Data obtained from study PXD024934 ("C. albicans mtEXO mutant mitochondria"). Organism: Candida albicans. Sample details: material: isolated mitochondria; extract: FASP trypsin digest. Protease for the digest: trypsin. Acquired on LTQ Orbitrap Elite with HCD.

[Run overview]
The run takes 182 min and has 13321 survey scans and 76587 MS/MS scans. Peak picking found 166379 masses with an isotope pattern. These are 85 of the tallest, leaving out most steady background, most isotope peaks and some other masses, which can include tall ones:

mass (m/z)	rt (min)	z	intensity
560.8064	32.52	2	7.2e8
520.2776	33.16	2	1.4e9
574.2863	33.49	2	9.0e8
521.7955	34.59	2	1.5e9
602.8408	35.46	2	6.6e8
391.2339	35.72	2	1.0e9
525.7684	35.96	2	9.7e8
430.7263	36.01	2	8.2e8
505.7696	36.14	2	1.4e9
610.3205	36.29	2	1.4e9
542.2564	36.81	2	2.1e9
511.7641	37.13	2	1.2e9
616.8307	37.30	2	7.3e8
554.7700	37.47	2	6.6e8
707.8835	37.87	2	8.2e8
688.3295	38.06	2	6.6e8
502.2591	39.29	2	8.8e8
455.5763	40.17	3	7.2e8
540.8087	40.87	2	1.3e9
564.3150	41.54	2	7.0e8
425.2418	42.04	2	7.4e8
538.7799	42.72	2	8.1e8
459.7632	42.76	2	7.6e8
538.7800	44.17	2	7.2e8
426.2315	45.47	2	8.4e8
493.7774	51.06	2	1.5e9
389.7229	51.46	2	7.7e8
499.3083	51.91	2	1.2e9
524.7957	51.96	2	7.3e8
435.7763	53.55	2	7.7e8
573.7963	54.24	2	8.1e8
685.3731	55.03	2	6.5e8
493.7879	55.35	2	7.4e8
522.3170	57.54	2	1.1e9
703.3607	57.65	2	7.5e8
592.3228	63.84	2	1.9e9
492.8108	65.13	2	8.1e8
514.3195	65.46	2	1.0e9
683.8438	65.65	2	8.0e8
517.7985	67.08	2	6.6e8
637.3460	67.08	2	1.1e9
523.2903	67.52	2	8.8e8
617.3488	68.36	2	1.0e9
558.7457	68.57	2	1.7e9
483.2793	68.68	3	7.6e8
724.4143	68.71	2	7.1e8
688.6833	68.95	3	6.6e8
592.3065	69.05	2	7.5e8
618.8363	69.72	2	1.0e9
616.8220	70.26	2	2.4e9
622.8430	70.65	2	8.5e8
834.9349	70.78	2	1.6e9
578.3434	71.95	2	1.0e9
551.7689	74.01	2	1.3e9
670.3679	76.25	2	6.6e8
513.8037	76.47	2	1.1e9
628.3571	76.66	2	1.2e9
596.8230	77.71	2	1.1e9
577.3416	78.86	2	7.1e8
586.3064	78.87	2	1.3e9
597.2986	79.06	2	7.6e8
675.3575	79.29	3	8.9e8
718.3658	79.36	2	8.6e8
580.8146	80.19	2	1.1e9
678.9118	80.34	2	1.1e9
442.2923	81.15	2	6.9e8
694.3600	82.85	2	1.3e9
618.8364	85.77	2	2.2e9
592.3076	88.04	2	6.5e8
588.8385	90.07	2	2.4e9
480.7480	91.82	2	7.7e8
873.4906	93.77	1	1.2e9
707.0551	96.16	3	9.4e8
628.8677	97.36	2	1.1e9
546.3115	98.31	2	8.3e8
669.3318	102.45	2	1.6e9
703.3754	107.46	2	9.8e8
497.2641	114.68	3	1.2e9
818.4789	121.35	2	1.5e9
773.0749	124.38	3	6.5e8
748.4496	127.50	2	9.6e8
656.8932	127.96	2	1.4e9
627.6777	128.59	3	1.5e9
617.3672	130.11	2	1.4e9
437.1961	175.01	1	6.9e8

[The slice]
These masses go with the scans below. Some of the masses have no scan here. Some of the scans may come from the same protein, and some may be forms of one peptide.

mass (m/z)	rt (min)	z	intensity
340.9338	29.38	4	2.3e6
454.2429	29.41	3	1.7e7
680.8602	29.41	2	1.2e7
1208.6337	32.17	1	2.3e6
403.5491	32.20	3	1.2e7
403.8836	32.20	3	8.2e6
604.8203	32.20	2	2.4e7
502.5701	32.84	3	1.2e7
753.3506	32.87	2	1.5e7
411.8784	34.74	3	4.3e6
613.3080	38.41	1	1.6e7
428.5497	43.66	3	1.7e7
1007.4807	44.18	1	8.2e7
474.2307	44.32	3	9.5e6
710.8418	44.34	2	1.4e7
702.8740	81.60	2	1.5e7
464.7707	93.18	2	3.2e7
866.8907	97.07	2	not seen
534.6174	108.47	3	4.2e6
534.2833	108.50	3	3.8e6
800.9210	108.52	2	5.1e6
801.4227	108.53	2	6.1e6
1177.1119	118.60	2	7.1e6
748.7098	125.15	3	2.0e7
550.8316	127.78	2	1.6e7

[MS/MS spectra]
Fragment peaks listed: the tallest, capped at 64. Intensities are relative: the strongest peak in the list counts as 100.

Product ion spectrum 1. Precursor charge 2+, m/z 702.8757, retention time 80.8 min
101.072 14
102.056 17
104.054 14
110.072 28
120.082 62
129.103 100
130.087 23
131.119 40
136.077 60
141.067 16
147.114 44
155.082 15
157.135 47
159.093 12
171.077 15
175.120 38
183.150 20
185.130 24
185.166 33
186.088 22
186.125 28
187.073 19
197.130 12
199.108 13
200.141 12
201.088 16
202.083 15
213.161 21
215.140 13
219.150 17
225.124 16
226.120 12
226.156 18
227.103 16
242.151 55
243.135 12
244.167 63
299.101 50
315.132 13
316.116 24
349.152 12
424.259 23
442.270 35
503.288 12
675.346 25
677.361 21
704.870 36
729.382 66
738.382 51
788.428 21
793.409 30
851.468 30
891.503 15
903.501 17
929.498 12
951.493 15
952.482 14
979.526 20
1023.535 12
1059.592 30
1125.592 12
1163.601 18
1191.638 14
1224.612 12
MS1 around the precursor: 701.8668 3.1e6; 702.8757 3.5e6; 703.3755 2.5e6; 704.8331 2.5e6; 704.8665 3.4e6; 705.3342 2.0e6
Matched peaks: [(147.11, "y1"), (503.29, "y4"), (729.38, "y6"), (929.50, "y8"), (1163.60, "y10"), (242.15, "b2"), (129.10, "y1-H2O"), (130.09, "y1-NH3"), (225.12, "b2-NH3"), (1125.59, "b10-H2O"), (101.07, "Q immonium"), (102.06, "E immonium"), (136.08, "Y immonium")]
First choice: IQYASIPELQDK
Confidence: 0.90
Source protein: Heat shock protein 78, mitochondrial (HSP78, Q96UX5)

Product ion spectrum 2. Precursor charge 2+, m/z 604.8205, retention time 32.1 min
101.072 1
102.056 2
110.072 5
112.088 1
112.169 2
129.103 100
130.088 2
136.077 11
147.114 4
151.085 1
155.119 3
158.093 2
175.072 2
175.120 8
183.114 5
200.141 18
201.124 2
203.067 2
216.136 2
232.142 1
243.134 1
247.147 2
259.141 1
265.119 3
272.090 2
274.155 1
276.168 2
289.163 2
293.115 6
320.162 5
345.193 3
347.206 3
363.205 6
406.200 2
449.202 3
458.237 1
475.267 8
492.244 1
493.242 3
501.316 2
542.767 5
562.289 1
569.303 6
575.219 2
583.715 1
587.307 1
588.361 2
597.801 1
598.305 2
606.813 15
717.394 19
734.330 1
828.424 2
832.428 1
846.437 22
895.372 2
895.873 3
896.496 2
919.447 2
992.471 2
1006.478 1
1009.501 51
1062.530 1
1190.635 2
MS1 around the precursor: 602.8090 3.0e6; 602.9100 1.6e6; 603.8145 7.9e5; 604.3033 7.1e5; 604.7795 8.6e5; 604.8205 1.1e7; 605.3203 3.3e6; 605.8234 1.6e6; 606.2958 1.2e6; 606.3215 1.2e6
Matched peaks: [(175.12, "y1"), (276.17, "y2"), (347.21, "y3"), (475.27, "y4"), (717.39, "y6"), (846.44, "y7"), (1009.50, "y8"), (569.30, "y9^2"), (200.14, "b2"), (363.21, "b3"), (492.24, "b4"), (158.09, "y1-NH3"), (259.14, "y2-NH3"), (458.24, "y4-NH3"), (828.42, "y7-H2O"), (992.47, "y8-NH3"), (183.11, "b2-NH3"), (345.19, "b3-H2O"), (243.13, "internal-EL"), (265.12, "internal-YE-CO"), (293.12, "internal-YE"), (406.20, "internal-YEL"), (101.07, "Q immonium"), (102.06, "E immonium"), (112.09, "R-NH3 immonium"), (136.08, "Y immonium")]
First choice: AKYELEQATR
Confidence: 0.99
Source protein: Heat shock protein 78, mitochondrial (HSP78, Q96UX5)

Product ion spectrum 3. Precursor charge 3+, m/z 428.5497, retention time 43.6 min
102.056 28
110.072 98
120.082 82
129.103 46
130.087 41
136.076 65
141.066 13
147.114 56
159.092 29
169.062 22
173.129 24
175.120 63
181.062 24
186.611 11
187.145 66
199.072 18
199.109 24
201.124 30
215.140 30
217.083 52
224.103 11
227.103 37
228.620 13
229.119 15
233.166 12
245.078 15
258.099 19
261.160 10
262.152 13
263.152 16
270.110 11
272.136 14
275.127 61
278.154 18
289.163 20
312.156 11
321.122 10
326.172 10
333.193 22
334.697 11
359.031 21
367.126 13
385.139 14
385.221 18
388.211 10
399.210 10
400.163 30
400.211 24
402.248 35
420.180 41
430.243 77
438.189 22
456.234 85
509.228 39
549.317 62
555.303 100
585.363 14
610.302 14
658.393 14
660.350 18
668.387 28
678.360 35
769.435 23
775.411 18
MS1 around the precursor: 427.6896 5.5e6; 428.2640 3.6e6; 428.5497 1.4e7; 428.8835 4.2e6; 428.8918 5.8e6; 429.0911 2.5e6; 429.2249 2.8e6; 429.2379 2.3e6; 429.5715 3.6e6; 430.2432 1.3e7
Matched peaks: [(175.12, "y1"), (289.16, "y2"), (402.25, "y3"), (549.32, "y4"), (678.36, "y5"), (775.41, "y6"), (388.21, "y6^2"), (275.13, "b2"), (438.19, "b3"), (509.23, "b4"), (272.14, "y2-NH3"), (385.22, "y3-NH3"), (660.35, "y5-H2O"), (420.18, "b3-H2O"), (102.06, "E immonium"), (110.07, "H immonium"), (120.08, "F immonium"), (136.08, "Y immonium")]
First choice: HHYAPEFLNR
Confidence: 0.99
Source protein: Heat shock protein 78, mitochondrial (HSP78, Q96UX5)
Likely interfering peptide: EGTDLTIVGHSR (3+), giving y2 262.15, y3 399.21, y4 456.23, y5 555.30, y6 668.39, y7 769.44

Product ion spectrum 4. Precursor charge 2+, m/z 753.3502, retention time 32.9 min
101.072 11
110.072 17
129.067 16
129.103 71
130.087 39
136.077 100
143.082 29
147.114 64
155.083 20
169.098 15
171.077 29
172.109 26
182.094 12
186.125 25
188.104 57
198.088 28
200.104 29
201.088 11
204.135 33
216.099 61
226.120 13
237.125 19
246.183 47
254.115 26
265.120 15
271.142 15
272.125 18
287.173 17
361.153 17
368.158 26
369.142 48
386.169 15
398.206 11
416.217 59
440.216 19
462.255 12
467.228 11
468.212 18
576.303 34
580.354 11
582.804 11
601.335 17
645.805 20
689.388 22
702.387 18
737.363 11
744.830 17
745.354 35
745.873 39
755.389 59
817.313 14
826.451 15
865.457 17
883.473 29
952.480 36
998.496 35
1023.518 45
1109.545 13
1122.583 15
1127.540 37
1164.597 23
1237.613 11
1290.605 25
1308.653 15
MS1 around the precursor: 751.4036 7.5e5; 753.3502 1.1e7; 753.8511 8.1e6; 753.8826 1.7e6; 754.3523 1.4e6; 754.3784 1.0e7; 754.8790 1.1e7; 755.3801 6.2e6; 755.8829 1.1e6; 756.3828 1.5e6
Matched peaks: [(147.11, "y1"), (246.18, "y2"), (462.26, "y4"), (576.30, "y5"), (689.39, "y6"), (826.45, "y7"), (883.47, "y8"), (998.50, "y9"), (1127.54, "y10"), (1290.61, "y11"), (645.81, "y11^2"), (216.10, "b2"), (817.31, "b7"), (129.10, "y1-H2O"), (130.09, "y1-NH3"), (865.46, "y8-H2O"), (198.09, "b2-H2O"), (361.15, "b3-H2O"), (188.10, "a2"), (237.13, "internal-TY-CO"), (265.12, "internal-TY"), (110.07, "H immonium"), (136.08, "Y immonium")]
First choice: NTYEDGHINSEVK
Confidence: 0.99
Source protein: Heat shock protein 78, mitochondrial (HSP78, Q96UX5)

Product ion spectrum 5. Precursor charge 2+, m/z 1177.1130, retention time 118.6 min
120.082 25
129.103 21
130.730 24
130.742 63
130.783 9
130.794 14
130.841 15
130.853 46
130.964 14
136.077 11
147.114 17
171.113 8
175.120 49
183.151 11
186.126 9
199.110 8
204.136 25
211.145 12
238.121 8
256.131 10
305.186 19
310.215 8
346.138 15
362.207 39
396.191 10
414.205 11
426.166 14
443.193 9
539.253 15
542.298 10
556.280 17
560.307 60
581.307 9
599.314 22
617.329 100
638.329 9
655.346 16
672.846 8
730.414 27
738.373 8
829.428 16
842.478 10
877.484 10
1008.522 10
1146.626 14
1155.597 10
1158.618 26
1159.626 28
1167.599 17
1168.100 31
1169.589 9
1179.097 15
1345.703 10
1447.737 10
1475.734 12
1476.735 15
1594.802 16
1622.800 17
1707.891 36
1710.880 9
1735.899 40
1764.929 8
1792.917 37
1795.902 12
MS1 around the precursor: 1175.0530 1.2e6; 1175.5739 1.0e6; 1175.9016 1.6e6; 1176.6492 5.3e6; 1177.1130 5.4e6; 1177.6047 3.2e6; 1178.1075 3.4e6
Matched peaks: [(147.11, "y1"), (204.14, "y2"), (305.19, "y3"), (362.21, "y4"), (560.31, "y6"), (617.33, "y7"), (730.41, "y8"), (877.48, "y9"), (1008.52, "y10"), (1155.60, "y11"), (829.43, "b8"), (599.31, "b12^2"), (672.85, "b13^2"), (1475.73, "b14"), (738.37, "b14^2"), (1622.80, "b15"), (1735.90, "b16"), (1792.92, "b17"), (129.10, "y1-H2O"), (186.13, "y2-H2O"), (542.30, "y6-H2O"), (1447.74, "a14"), (1707.89, "a16"), (1764.93, "a17"), (1167.60, "prec-H2O^2"), (1168.10, "prec-NH3^2"), (171.11, "internal-GL"), (183.15, "internal-PI-CO"), (199.11, "internal-PT"), (211.15, "internal-PI"), (238.12, "internal-GPT-H2O"), (256.13, "internal-GPT"), (120.08, "F immonium"), (1476.74, "b14 13C")]
First choice: AGLTSENRPIASFMFLGPTGTGK selected as M+1
Confidence: 0.99
Source protein: Heat shock protein 78, mitochondrial (HSP78, Q96UX5)

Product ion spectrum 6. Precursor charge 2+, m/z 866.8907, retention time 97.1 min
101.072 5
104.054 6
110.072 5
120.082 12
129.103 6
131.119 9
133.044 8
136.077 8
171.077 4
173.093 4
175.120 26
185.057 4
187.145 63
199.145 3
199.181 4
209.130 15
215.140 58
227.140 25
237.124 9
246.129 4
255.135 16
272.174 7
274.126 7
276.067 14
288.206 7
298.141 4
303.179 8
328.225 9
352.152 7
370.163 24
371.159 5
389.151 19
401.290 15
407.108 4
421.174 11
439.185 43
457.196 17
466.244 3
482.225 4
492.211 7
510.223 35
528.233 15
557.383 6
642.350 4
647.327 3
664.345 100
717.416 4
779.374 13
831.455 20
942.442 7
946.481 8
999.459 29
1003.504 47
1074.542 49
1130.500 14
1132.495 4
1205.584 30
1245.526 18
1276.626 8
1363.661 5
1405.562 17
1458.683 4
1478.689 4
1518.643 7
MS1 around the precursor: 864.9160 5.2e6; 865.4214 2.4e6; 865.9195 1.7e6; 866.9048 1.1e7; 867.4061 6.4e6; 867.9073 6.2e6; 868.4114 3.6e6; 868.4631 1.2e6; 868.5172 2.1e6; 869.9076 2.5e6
Matched peaks: [(175.12, "y1"), (303.18, "y3"), (466.24, "y4"), (664.35, "y6"), (779.37, "y7"), (942.44, "y8"), (999.46, "y9"), (1130.50, "y10"), (1245.53, "y11"), (1405.56, "y12"), (1518.64, "y13"), (215.14, "b2"), (328.23, "b3"), (187.15, "a2"), (246.13, "internal-LC[+57.0215]-CO"), (274.13, "internal-LC[+57.0215]"), (276.07, "internal-C[+57.0215]D"), (389.15, "internal-LC[+57.0215]D"), (407.11, "internal-C[+57.0215]DM"), (104.05, "M immonium"), (133.04, "C(cam) immonium"), (136.08, "Y immonium")]
First choice: TLLC[+57.0215]DMGYDPTYGAR
Confidence: 0.99
Source protein: Heat shock protein 78, mitochondrial (HSP78, Q96UX5)

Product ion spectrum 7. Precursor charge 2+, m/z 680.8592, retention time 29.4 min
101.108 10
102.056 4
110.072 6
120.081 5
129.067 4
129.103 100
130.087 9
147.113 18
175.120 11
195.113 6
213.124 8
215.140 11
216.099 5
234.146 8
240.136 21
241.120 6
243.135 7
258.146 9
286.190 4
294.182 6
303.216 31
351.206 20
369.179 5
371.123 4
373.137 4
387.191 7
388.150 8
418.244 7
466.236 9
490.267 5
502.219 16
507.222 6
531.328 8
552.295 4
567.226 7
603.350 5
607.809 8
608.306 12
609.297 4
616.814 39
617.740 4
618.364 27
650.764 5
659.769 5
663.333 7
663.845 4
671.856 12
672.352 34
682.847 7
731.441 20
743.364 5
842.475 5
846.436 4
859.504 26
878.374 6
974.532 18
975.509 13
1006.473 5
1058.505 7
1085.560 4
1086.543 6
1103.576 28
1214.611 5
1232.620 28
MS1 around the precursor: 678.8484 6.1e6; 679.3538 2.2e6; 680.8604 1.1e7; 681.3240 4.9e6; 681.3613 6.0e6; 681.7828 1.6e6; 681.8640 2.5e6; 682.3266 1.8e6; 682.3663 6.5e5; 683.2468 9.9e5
Matched peaks: [(147.11, "y1"), (303.22, "y2"), (418.24, "y3"), (531.33, "y4"), (618.36, "y5"), (731.44, "y6"), (859.50, "y7"), (974.53, "y8"), (1103.58, "y9"), (552.30, "y9^2"), (1232.62, "y10"), (616.81, "y10^2"), (258.15, "b2"), (387.19, "b3"), (502.22, "b4"), (743.36, "b6"), (1058.51, "b9"), (1214.61, "b10"), (607.81, "b10^2"), (129.10, "y1-H2O"), (130.09, "y1-NH3"), (286.19, "y2-NH3"), (842.48, "y7-NH3"), (1085.56, "y9-H2O"), (1086.54, "y9-NH3"), (608.31, "y10-NH3^2"), (240.14, "b2-H2O"), (241.12, "b2-NH3"), (369.18, "b3-H2O"), (101.11, "a1"), (671.86, "prec-H2O^2"), (672.35, "prec-NH3^2"), (373.14, "internal-EDQ"), (102.06, "E immonium")]
First choice: KEEDQLSIDRK
Confidence: 0.99
Source protein: Heat shock protein 78, mitochondrial (HSP78, Q96UX5)

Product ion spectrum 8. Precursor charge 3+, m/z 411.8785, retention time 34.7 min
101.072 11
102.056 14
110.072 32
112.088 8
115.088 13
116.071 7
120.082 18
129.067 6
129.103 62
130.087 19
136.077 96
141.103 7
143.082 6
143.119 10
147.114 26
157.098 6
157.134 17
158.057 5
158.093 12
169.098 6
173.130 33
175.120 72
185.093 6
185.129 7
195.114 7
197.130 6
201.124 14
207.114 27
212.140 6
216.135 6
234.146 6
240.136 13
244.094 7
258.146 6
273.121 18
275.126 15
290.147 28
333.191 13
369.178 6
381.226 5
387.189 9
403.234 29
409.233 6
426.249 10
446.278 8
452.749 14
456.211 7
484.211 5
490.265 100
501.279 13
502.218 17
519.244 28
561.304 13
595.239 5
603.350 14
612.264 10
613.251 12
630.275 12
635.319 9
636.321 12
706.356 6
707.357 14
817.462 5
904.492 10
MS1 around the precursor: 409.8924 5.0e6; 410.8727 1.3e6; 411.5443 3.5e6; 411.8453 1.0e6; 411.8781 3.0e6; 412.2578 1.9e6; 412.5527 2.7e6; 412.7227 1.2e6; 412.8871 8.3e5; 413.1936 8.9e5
Matched peaks: [(175.12, "y1"), (290.15, "y2"), (403.23, "y3"), (490.27, "y4"), (603.35, "y5"), (258.15, "b2"), (387.19, "b3"), (502.22, "b4"), (630.28, "b5"), (158.09, "y1-NH3"), (273.12, "y2-NH3"), (240.14, "b2-H2O"), (369.18, "b3-H2O"), (185.09, "b3-H2O^2"), (484.21, "b4-H2O"), (612.26, "b5-H2O"), (613.25, "b5-NH3"), (101.07, "Q immonium"), (102.06, "E immonium"), (112.09, "R-NH3 immonium")]
First choice: KEEDQLSIDR selected as M+1
Confidence: 0.99
Source protein: Heat shock protein 78, mitochondrial (HSP78, Q96UX5)

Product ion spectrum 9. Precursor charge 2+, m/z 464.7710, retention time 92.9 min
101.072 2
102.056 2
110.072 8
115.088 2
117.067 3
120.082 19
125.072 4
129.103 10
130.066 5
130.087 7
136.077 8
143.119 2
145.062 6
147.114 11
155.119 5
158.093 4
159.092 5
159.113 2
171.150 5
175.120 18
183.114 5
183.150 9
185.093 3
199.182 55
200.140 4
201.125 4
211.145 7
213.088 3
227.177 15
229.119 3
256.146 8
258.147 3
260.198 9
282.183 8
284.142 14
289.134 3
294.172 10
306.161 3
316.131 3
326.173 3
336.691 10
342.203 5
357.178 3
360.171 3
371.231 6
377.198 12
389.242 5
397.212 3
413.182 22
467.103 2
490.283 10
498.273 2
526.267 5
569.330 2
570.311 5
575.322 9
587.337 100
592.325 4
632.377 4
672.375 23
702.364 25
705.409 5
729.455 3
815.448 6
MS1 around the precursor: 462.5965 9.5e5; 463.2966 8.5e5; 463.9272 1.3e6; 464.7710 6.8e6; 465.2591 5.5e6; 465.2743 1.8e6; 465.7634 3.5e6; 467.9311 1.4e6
Matched peaks: [(175.12, "y1"), (306.16, "y2"), (377.20, "y3"), (490.28, "y4"), (587.34, "y5"), (294.17, "y5^2"), (702.36, "y6"), (815.45, "y7"), (227.18, "b2"), (342.20, "b3"), (158.09, "y1-NH3"), (289.13, "y2-NH3"), (360.17, "y3-NH3"), (570.31, "y5-NH3"), (199.18, "a2"), (183.15, "internal-PL-CO"), (185.09, "internal-DP-CO"), (201.13, "internal-LD-CO"), (211.15, "internal-PL"), (213.09, "internal-DP"), (229.12, "internal-LD"), (282.18, "internal-PLA"), (326.17, "internal-LDP"), (397.21, "internal-DPLA")]
First choice: LLDPLAMR
Confidence: 0.99
Source protein: Heat shock protein 78, mitochondrial (HSP78, Q96UX5)

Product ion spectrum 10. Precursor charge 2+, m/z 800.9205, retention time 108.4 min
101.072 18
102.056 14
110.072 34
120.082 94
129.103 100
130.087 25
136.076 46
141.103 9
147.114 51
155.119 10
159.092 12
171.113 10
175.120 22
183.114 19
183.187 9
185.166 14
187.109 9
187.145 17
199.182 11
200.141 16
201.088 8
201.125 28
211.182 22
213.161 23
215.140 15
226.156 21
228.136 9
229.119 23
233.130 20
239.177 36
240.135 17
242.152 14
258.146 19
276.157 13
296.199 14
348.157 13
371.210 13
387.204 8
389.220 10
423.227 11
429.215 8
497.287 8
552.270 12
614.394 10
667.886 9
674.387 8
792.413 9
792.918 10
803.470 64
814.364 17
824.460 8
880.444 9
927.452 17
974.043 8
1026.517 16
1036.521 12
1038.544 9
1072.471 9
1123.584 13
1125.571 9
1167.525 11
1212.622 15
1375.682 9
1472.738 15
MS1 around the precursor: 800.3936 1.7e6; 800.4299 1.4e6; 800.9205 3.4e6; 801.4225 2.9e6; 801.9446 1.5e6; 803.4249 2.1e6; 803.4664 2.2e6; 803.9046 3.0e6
Matched peaks: [(147.11, "y1"), (276.16, "y2"), (423.23, "y3"), (552.27, "y4"), (814.36, "y6"), (927.45, "y7"), (1026.52, "y8"), (1212.62, "y10"), (1375.68, "y11"), (1472.74, "y12"), (226.16, "b2"), (389.22, "b3"), (674.39, "b6"), (129.10, "y1-H2O"), (130.09, "y1-NH3"), (258.15, "y2-H2O"), (371.21, "b3-H2O"), (792.41, "prec-NH3^2"), (348.16, "internal-PYS"), (102.06, "E immonium"), (120.08, "F immonium"), (136.08, "Y immonium"), (792.92, "prec-NH3^2 13C")]
First choice: KPYSVVLFDEFEK
Confidence: 0.99
Source protein: Heat shock protein 78, mitochondrial (HSP78, Q96UX5)

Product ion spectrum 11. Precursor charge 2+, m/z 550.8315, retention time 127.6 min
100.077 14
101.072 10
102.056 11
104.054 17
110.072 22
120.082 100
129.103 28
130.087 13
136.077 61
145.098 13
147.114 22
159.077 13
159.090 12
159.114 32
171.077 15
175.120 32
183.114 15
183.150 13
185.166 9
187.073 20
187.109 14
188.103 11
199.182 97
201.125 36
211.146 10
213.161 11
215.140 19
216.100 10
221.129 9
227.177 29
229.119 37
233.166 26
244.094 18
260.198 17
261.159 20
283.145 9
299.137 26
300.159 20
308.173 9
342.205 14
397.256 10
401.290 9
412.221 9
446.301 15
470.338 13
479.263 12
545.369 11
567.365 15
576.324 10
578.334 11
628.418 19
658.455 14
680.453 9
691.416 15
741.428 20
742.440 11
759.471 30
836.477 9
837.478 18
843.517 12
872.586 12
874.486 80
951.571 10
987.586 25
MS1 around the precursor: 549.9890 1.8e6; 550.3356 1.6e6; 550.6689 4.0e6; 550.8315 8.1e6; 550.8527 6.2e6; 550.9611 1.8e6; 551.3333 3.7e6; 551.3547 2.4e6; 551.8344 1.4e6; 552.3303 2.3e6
Matched peaks: [(175.12, "y1"), (401.29, "y3"), (628.42, "y5"), (874.49, "y7"), (227.18, "b2"), (342.21, "b3"), (199.18, "a2"), (104.05, "M immonium")]
First choice: LLDMNILLR
Confidence: 0.95
Source protein: Heat shock protein 78, mitochondrial (HSP78, Q96UX5)
Likely interfering peptide: IDLTLVSVLK (2+), giving y1 147.11, b2 229.12, y2 260.20, y4 446.30, y5 545.37, y6 658.46, b7 742.44, y8 872.59

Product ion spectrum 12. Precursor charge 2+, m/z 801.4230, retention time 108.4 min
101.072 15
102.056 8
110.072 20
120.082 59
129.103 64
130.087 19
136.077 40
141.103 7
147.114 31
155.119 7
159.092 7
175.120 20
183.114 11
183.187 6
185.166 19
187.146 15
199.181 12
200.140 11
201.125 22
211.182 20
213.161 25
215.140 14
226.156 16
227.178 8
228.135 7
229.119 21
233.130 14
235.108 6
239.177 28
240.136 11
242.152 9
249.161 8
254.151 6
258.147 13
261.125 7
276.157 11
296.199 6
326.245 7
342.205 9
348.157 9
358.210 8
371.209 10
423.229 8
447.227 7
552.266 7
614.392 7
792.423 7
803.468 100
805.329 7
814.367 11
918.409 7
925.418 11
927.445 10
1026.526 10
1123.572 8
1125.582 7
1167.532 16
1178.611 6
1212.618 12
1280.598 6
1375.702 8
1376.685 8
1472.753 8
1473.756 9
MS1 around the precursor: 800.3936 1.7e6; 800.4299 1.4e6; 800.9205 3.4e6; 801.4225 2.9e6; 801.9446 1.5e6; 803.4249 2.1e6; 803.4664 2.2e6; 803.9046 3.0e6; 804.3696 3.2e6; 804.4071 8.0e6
Matched peaks: [(147.11, "y1"), (276.16, "y2"), (423.23, "y3"), (552.27, "y4"), (814.37, "y6"), (927.45, "y7"), (1026.53, "y8"), (1125.58, "y9"), (1212.62, "y10"), (1375.70, "y11"), (1472.75, "y12"), (226.16, "b2"), (1178.61, "b10"), (129.10, "y1-H2O"), (130.09, "y1-NH3"), (258.15, "y2-H2O"), (371.21, "b3-H2O"), (792.42, "prec-NH3^2"), (348.16, "internal-PYS"), (447.23, "internal-PYSV"), (102.06, "E immonium"), (120.08, "F immonium"), (136.08, "Y immonium"), (1473.76, "y12 13C")]
First choice: KPYSVVLFDEFEK selected as M+1
Confidence: 0.99
Source protein: Heat shock protein 78, mitochondrial (HSP78, Q96UX5)

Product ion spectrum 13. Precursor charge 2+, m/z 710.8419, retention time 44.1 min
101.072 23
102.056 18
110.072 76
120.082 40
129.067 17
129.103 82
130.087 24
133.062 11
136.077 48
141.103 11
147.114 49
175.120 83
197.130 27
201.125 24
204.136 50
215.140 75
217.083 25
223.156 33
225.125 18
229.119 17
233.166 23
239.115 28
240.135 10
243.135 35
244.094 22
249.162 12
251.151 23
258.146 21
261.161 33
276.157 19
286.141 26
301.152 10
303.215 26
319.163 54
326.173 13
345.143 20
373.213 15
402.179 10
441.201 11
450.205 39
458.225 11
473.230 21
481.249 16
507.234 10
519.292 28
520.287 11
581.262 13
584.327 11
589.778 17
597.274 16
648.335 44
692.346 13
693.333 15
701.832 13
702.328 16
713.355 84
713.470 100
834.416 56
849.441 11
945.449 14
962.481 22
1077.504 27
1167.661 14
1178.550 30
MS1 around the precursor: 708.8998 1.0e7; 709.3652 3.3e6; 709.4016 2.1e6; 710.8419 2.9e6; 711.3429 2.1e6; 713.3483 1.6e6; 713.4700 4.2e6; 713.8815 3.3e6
Matched peaks: [(175.12, "y1"), (303.22, "y2"), (519.29, "y4"), (648.34, "y5"), (834.42, "y6"), (962.48, "y7"), (1077.50, "y8"), (1178.55, "y9"), (589.78, "y9^2"), (243.14, "b2"), (945.45, "y7-NH3"), (473.23, "y7-NH3^2"), (581.26, "y9-NH3^2"), (225.13, "b2-H2O"), (326.17, "b3-H2O"), (441.20, "b4-H2O"), (102.06, "a1"), (215.14, "a2"), (701.83, "prec-H2O^2"), (702.33, "prec-NH3^2"), (345.14, "internal-TDQ"), (458.23, "internal-LTDQ"), (101.07, "Q immonium")]
First choice: ELTDQWESEKR
Confidence: 0.99
Source protein: Heat shock protein 78, mitochondrial (HSP78, Q96UX5)

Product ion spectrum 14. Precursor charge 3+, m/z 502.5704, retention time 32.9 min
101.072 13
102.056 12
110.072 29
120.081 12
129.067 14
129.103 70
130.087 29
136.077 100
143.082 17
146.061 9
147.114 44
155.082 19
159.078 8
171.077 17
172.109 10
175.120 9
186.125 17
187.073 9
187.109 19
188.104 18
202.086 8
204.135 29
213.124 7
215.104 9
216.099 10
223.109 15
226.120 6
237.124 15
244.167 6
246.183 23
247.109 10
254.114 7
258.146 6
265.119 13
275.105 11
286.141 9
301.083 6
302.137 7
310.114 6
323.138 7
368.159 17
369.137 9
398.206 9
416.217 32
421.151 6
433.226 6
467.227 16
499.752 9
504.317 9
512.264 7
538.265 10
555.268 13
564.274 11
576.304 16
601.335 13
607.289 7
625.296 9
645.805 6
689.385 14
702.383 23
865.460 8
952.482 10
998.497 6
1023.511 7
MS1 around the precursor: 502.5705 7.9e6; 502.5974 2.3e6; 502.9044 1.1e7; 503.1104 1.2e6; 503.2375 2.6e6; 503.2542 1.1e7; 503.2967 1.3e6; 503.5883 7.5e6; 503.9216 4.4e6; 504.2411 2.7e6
The same neutral mass as scan 4, in a different charge state and at about the same time. The peaks in common include scan 4's b2, y1, y2, y5, y6, y9 and y11^2.
Matched peaks: [(147.11, "y1"), (246.18, "y2"), (576.30, "y5"), (689.39, "y6"), (998.50, "y9"), (499.75, "y9^2"), (564.27, "y10^2"), (645.81, "y11^2"), (216.10, "b2"), (129.10, "y1-H2O"), (130.09, "y1-NH3"), (865.46, "y8-H2O"), (555.27, "y10-H2O^2"), (188.10, "a2"), (310.11, "internal-DGH"), (102.06, "E immonium"), (110.07, "H immonium"), (136.08, "Y immonium")]
First choice: NTYEDGHINSEVK
Confidence: 0.99
Source protein: Heat shock protein 78, mitochondrial (HSP78, Q96UX5)
Likely interfering peptide: QAADVASYTGKPDGK (3+), giving y2 204.14, y4 416.22, y6 601.34, y7 702.38, y9 952.48, y10 1023.51

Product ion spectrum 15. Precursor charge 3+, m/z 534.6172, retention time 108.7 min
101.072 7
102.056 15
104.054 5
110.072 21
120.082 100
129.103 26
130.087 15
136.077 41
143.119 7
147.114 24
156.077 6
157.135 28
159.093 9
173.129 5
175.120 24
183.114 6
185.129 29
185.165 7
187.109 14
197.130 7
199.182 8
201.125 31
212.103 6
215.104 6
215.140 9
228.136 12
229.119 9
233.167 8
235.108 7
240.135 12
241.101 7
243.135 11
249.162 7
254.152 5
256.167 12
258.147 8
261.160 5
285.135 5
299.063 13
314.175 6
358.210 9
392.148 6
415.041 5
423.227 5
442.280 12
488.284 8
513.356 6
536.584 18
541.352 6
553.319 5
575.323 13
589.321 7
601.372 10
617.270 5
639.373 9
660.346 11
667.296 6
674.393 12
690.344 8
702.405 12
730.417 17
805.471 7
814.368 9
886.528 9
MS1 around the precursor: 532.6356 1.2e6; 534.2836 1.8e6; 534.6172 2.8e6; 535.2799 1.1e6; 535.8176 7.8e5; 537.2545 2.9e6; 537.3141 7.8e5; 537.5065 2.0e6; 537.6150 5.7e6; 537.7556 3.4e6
Matched peaks: [(147.11, "y1"), (423.23, "y3"), (667.30, "y5"), (814.37, "y6"), (575.32, "b5"), (674.39, "b6"), (129.10, "y1-H2O"), (130.09, "y1-NH3"), (258.15, "y2-H2O"), (392.15, "internal-FDE"), (102.06, "E immonium"), (120.08, "F immonium"), (136.08, "Y immonium")]
First choice: KPYSVVLFDEFEK selected as M+1
Confidence: 0.95
Source protein: Heat shock protein 78, mitochondrial (HSP78, Q96UX5)

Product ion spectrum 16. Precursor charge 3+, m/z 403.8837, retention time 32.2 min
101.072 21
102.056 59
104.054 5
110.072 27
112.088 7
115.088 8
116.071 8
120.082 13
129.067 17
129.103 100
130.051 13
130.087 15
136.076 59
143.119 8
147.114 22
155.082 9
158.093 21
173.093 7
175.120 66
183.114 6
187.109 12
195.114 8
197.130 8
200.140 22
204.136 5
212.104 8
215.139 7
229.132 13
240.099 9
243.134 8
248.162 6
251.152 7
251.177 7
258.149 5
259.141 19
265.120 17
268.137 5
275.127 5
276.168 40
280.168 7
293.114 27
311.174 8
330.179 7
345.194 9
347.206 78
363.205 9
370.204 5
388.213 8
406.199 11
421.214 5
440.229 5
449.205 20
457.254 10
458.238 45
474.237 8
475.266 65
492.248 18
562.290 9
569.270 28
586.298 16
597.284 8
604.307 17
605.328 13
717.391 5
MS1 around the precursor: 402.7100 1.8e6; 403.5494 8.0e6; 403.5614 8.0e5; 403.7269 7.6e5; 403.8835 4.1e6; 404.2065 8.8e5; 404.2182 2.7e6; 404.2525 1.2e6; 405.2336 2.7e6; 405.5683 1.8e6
Matched peaks: [(175.12, "y1"), (276.17, "y2"), (347.21, "y3"), (475.27, "y4"), (604.31, "y5"), (717.39, "y6"), (200.14, "b2"), (363.21, "b3"), (492.25, "b4"), (605.33, "b5"), (158.09, "y1-NH3"), (259.14, "y2-NH3"), (330.18, "y3-NH3"), (457.25, "y4-H2O"), (458.24, "y4-NH3"), (229.13, "y4-H2O^2"), (586.30, "y5-H2O"), (183.11, "b2-NH3"), (345.19, "b3-H2O"), (474.24, "b4-H2O"), (155.08, "internal-AT-H2O"), (173.09, "internal-AT"), (215.14, "internal-EL-CO"), (243.13, "internal-EL"), (265.12, "internal-YE-CO"), (293.11, "internal-YE"), (406.20, "internal-YEL"), (421.21, "internal-KYE"), (101.07, "Q immonium"), (102.06, "E immonium"), (112.09, "R-NH3 immonium"), (136.08, "Y immonium")]
First choice: AKYELEQATR selected as M+1
Confidence: 0.99
Source protein: Heat shock protein 78, mitochondrial (HSP78, Q96UX5)

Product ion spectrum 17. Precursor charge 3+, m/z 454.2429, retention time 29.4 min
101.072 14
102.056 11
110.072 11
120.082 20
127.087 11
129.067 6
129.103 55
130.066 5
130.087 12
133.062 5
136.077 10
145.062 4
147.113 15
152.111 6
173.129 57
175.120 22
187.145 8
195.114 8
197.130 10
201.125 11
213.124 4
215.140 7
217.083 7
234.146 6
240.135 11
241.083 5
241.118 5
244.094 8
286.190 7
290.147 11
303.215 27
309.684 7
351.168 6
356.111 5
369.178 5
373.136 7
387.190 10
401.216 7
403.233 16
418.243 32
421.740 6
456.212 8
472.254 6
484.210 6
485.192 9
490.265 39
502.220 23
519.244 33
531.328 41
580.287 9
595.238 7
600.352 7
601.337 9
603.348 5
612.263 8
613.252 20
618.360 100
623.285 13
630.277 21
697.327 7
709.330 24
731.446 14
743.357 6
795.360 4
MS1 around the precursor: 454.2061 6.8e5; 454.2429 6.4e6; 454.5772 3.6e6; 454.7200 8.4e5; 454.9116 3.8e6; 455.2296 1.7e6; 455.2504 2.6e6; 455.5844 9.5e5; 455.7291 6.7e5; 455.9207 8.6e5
Same neutral mass as scan 7, in a different charge state and at about the same time. Recurring here: that scan's b4, b6, y1, y2, y3, y4, y5 and y6.
Matched peaks: [(147.11, "y1"), (303.22, "y2"), (152.11, "y2^2"), (418.24, "y3"), (531.33, "y4"), (618.36, "y5"), (309.68, "y5^2"), (731.45, "y6"), (387.19, "b3"), (502.22, "b4"), (630.28, "b5"), (743.36, "b6"), (129.10, "y1-H2O"), (130.09, "y1-NH3"), (286.19, "y2-NH3"), (401.22, "y3-NH3"), (600.35, "y5-H2O"), (601.34, "y5-NH3"), (421.74, "y7-NH3^2"), (240.14, "b2-H2O"), (241.12, "b2-NH3"), (369.18, "b3-H2O"), (484.21, "b4-H2O"), (485.19, "b4-NH3"), (612.26, "b5-H2O"), (613.25, "b5-NH3"), (173.13, "internal-LS-CO"), (201.13, "internal-LS"), (244.09, "internal-DQ"), (373.14, "internal-EDQ"), (472.25, "internal-SIDR"), (101.07, "Q immonium"), (102.06, "E immonium")]
First choice: KEEDQLSIDRK
Confidence: 0.99
Source protein: Heat shock protein 78, mitochondrial (HSP78, Q96UX5)

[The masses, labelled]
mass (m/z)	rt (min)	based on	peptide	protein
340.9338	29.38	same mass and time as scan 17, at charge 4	KEEDQLSIDRK	HSP78
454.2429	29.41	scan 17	KEEDQLSIDRK	HSP78
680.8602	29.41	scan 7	KEEDQLSIDRK	HSP78
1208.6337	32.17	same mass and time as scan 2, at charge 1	AKYELEQATR	HSP78
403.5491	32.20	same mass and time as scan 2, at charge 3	AKYELEQATR	HSP78
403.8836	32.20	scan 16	AKYELEQATR selected as M+1	HSP78
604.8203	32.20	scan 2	AKYELEQATR	HSP78
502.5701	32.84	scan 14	NTYEDGHINSEVK	HSP78
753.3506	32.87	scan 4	NTYEDGHINSEVK	HSP78
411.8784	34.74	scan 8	KEEDQLSIDR selected as M+1	HSP78
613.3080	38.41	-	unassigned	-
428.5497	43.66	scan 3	HHYAPEFLNR	HSP78
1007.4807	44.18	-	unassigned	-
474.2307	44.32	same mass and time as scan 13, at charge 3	ELTDQWESEKR	HSP78
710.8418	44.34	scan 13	ELTDQWESEKR	HSP78
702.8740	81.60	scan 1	IQYASIPELQDK	HSP78
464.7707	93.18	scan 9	LLDPLAMR	HSP78
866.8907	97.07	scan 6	TLLC[+57.0215]DMGYDPTYGAR	HSP78
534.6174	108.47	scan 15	KPYSVVLFDEFEK selected as M+1	HSP78
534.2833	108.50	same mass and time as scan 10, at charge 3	KPYSVVLFDEFEK	HSP78
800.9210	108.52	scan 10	KPYSVVLFDEFEK	HSP78
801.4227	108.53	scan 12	KPYSVVLFDEFEK selected as M+1	HSP78
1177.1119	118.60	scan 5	AGLTSENRPIASFMFLGPTGTGK selected as M+1	HSP78
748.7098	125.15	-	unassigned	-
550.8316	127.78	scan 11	LLDMNILLR	HSP78

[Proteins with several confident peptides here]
- Scans 1, 2, 3, 4, 5, 6, 7, 8, 9, 10, 11, 12, 13, 14, 15, 16 and 17: 12 peptides of Heat shock protein 78, mitochondrial (HSP78, Q96UX5). These scans cover residues 358-368, 384-394, 409-418, 428-439, 488-496, 518-540, 598-610, 659-671, 680-689, 734-748 and 758-765 of its 812 residues.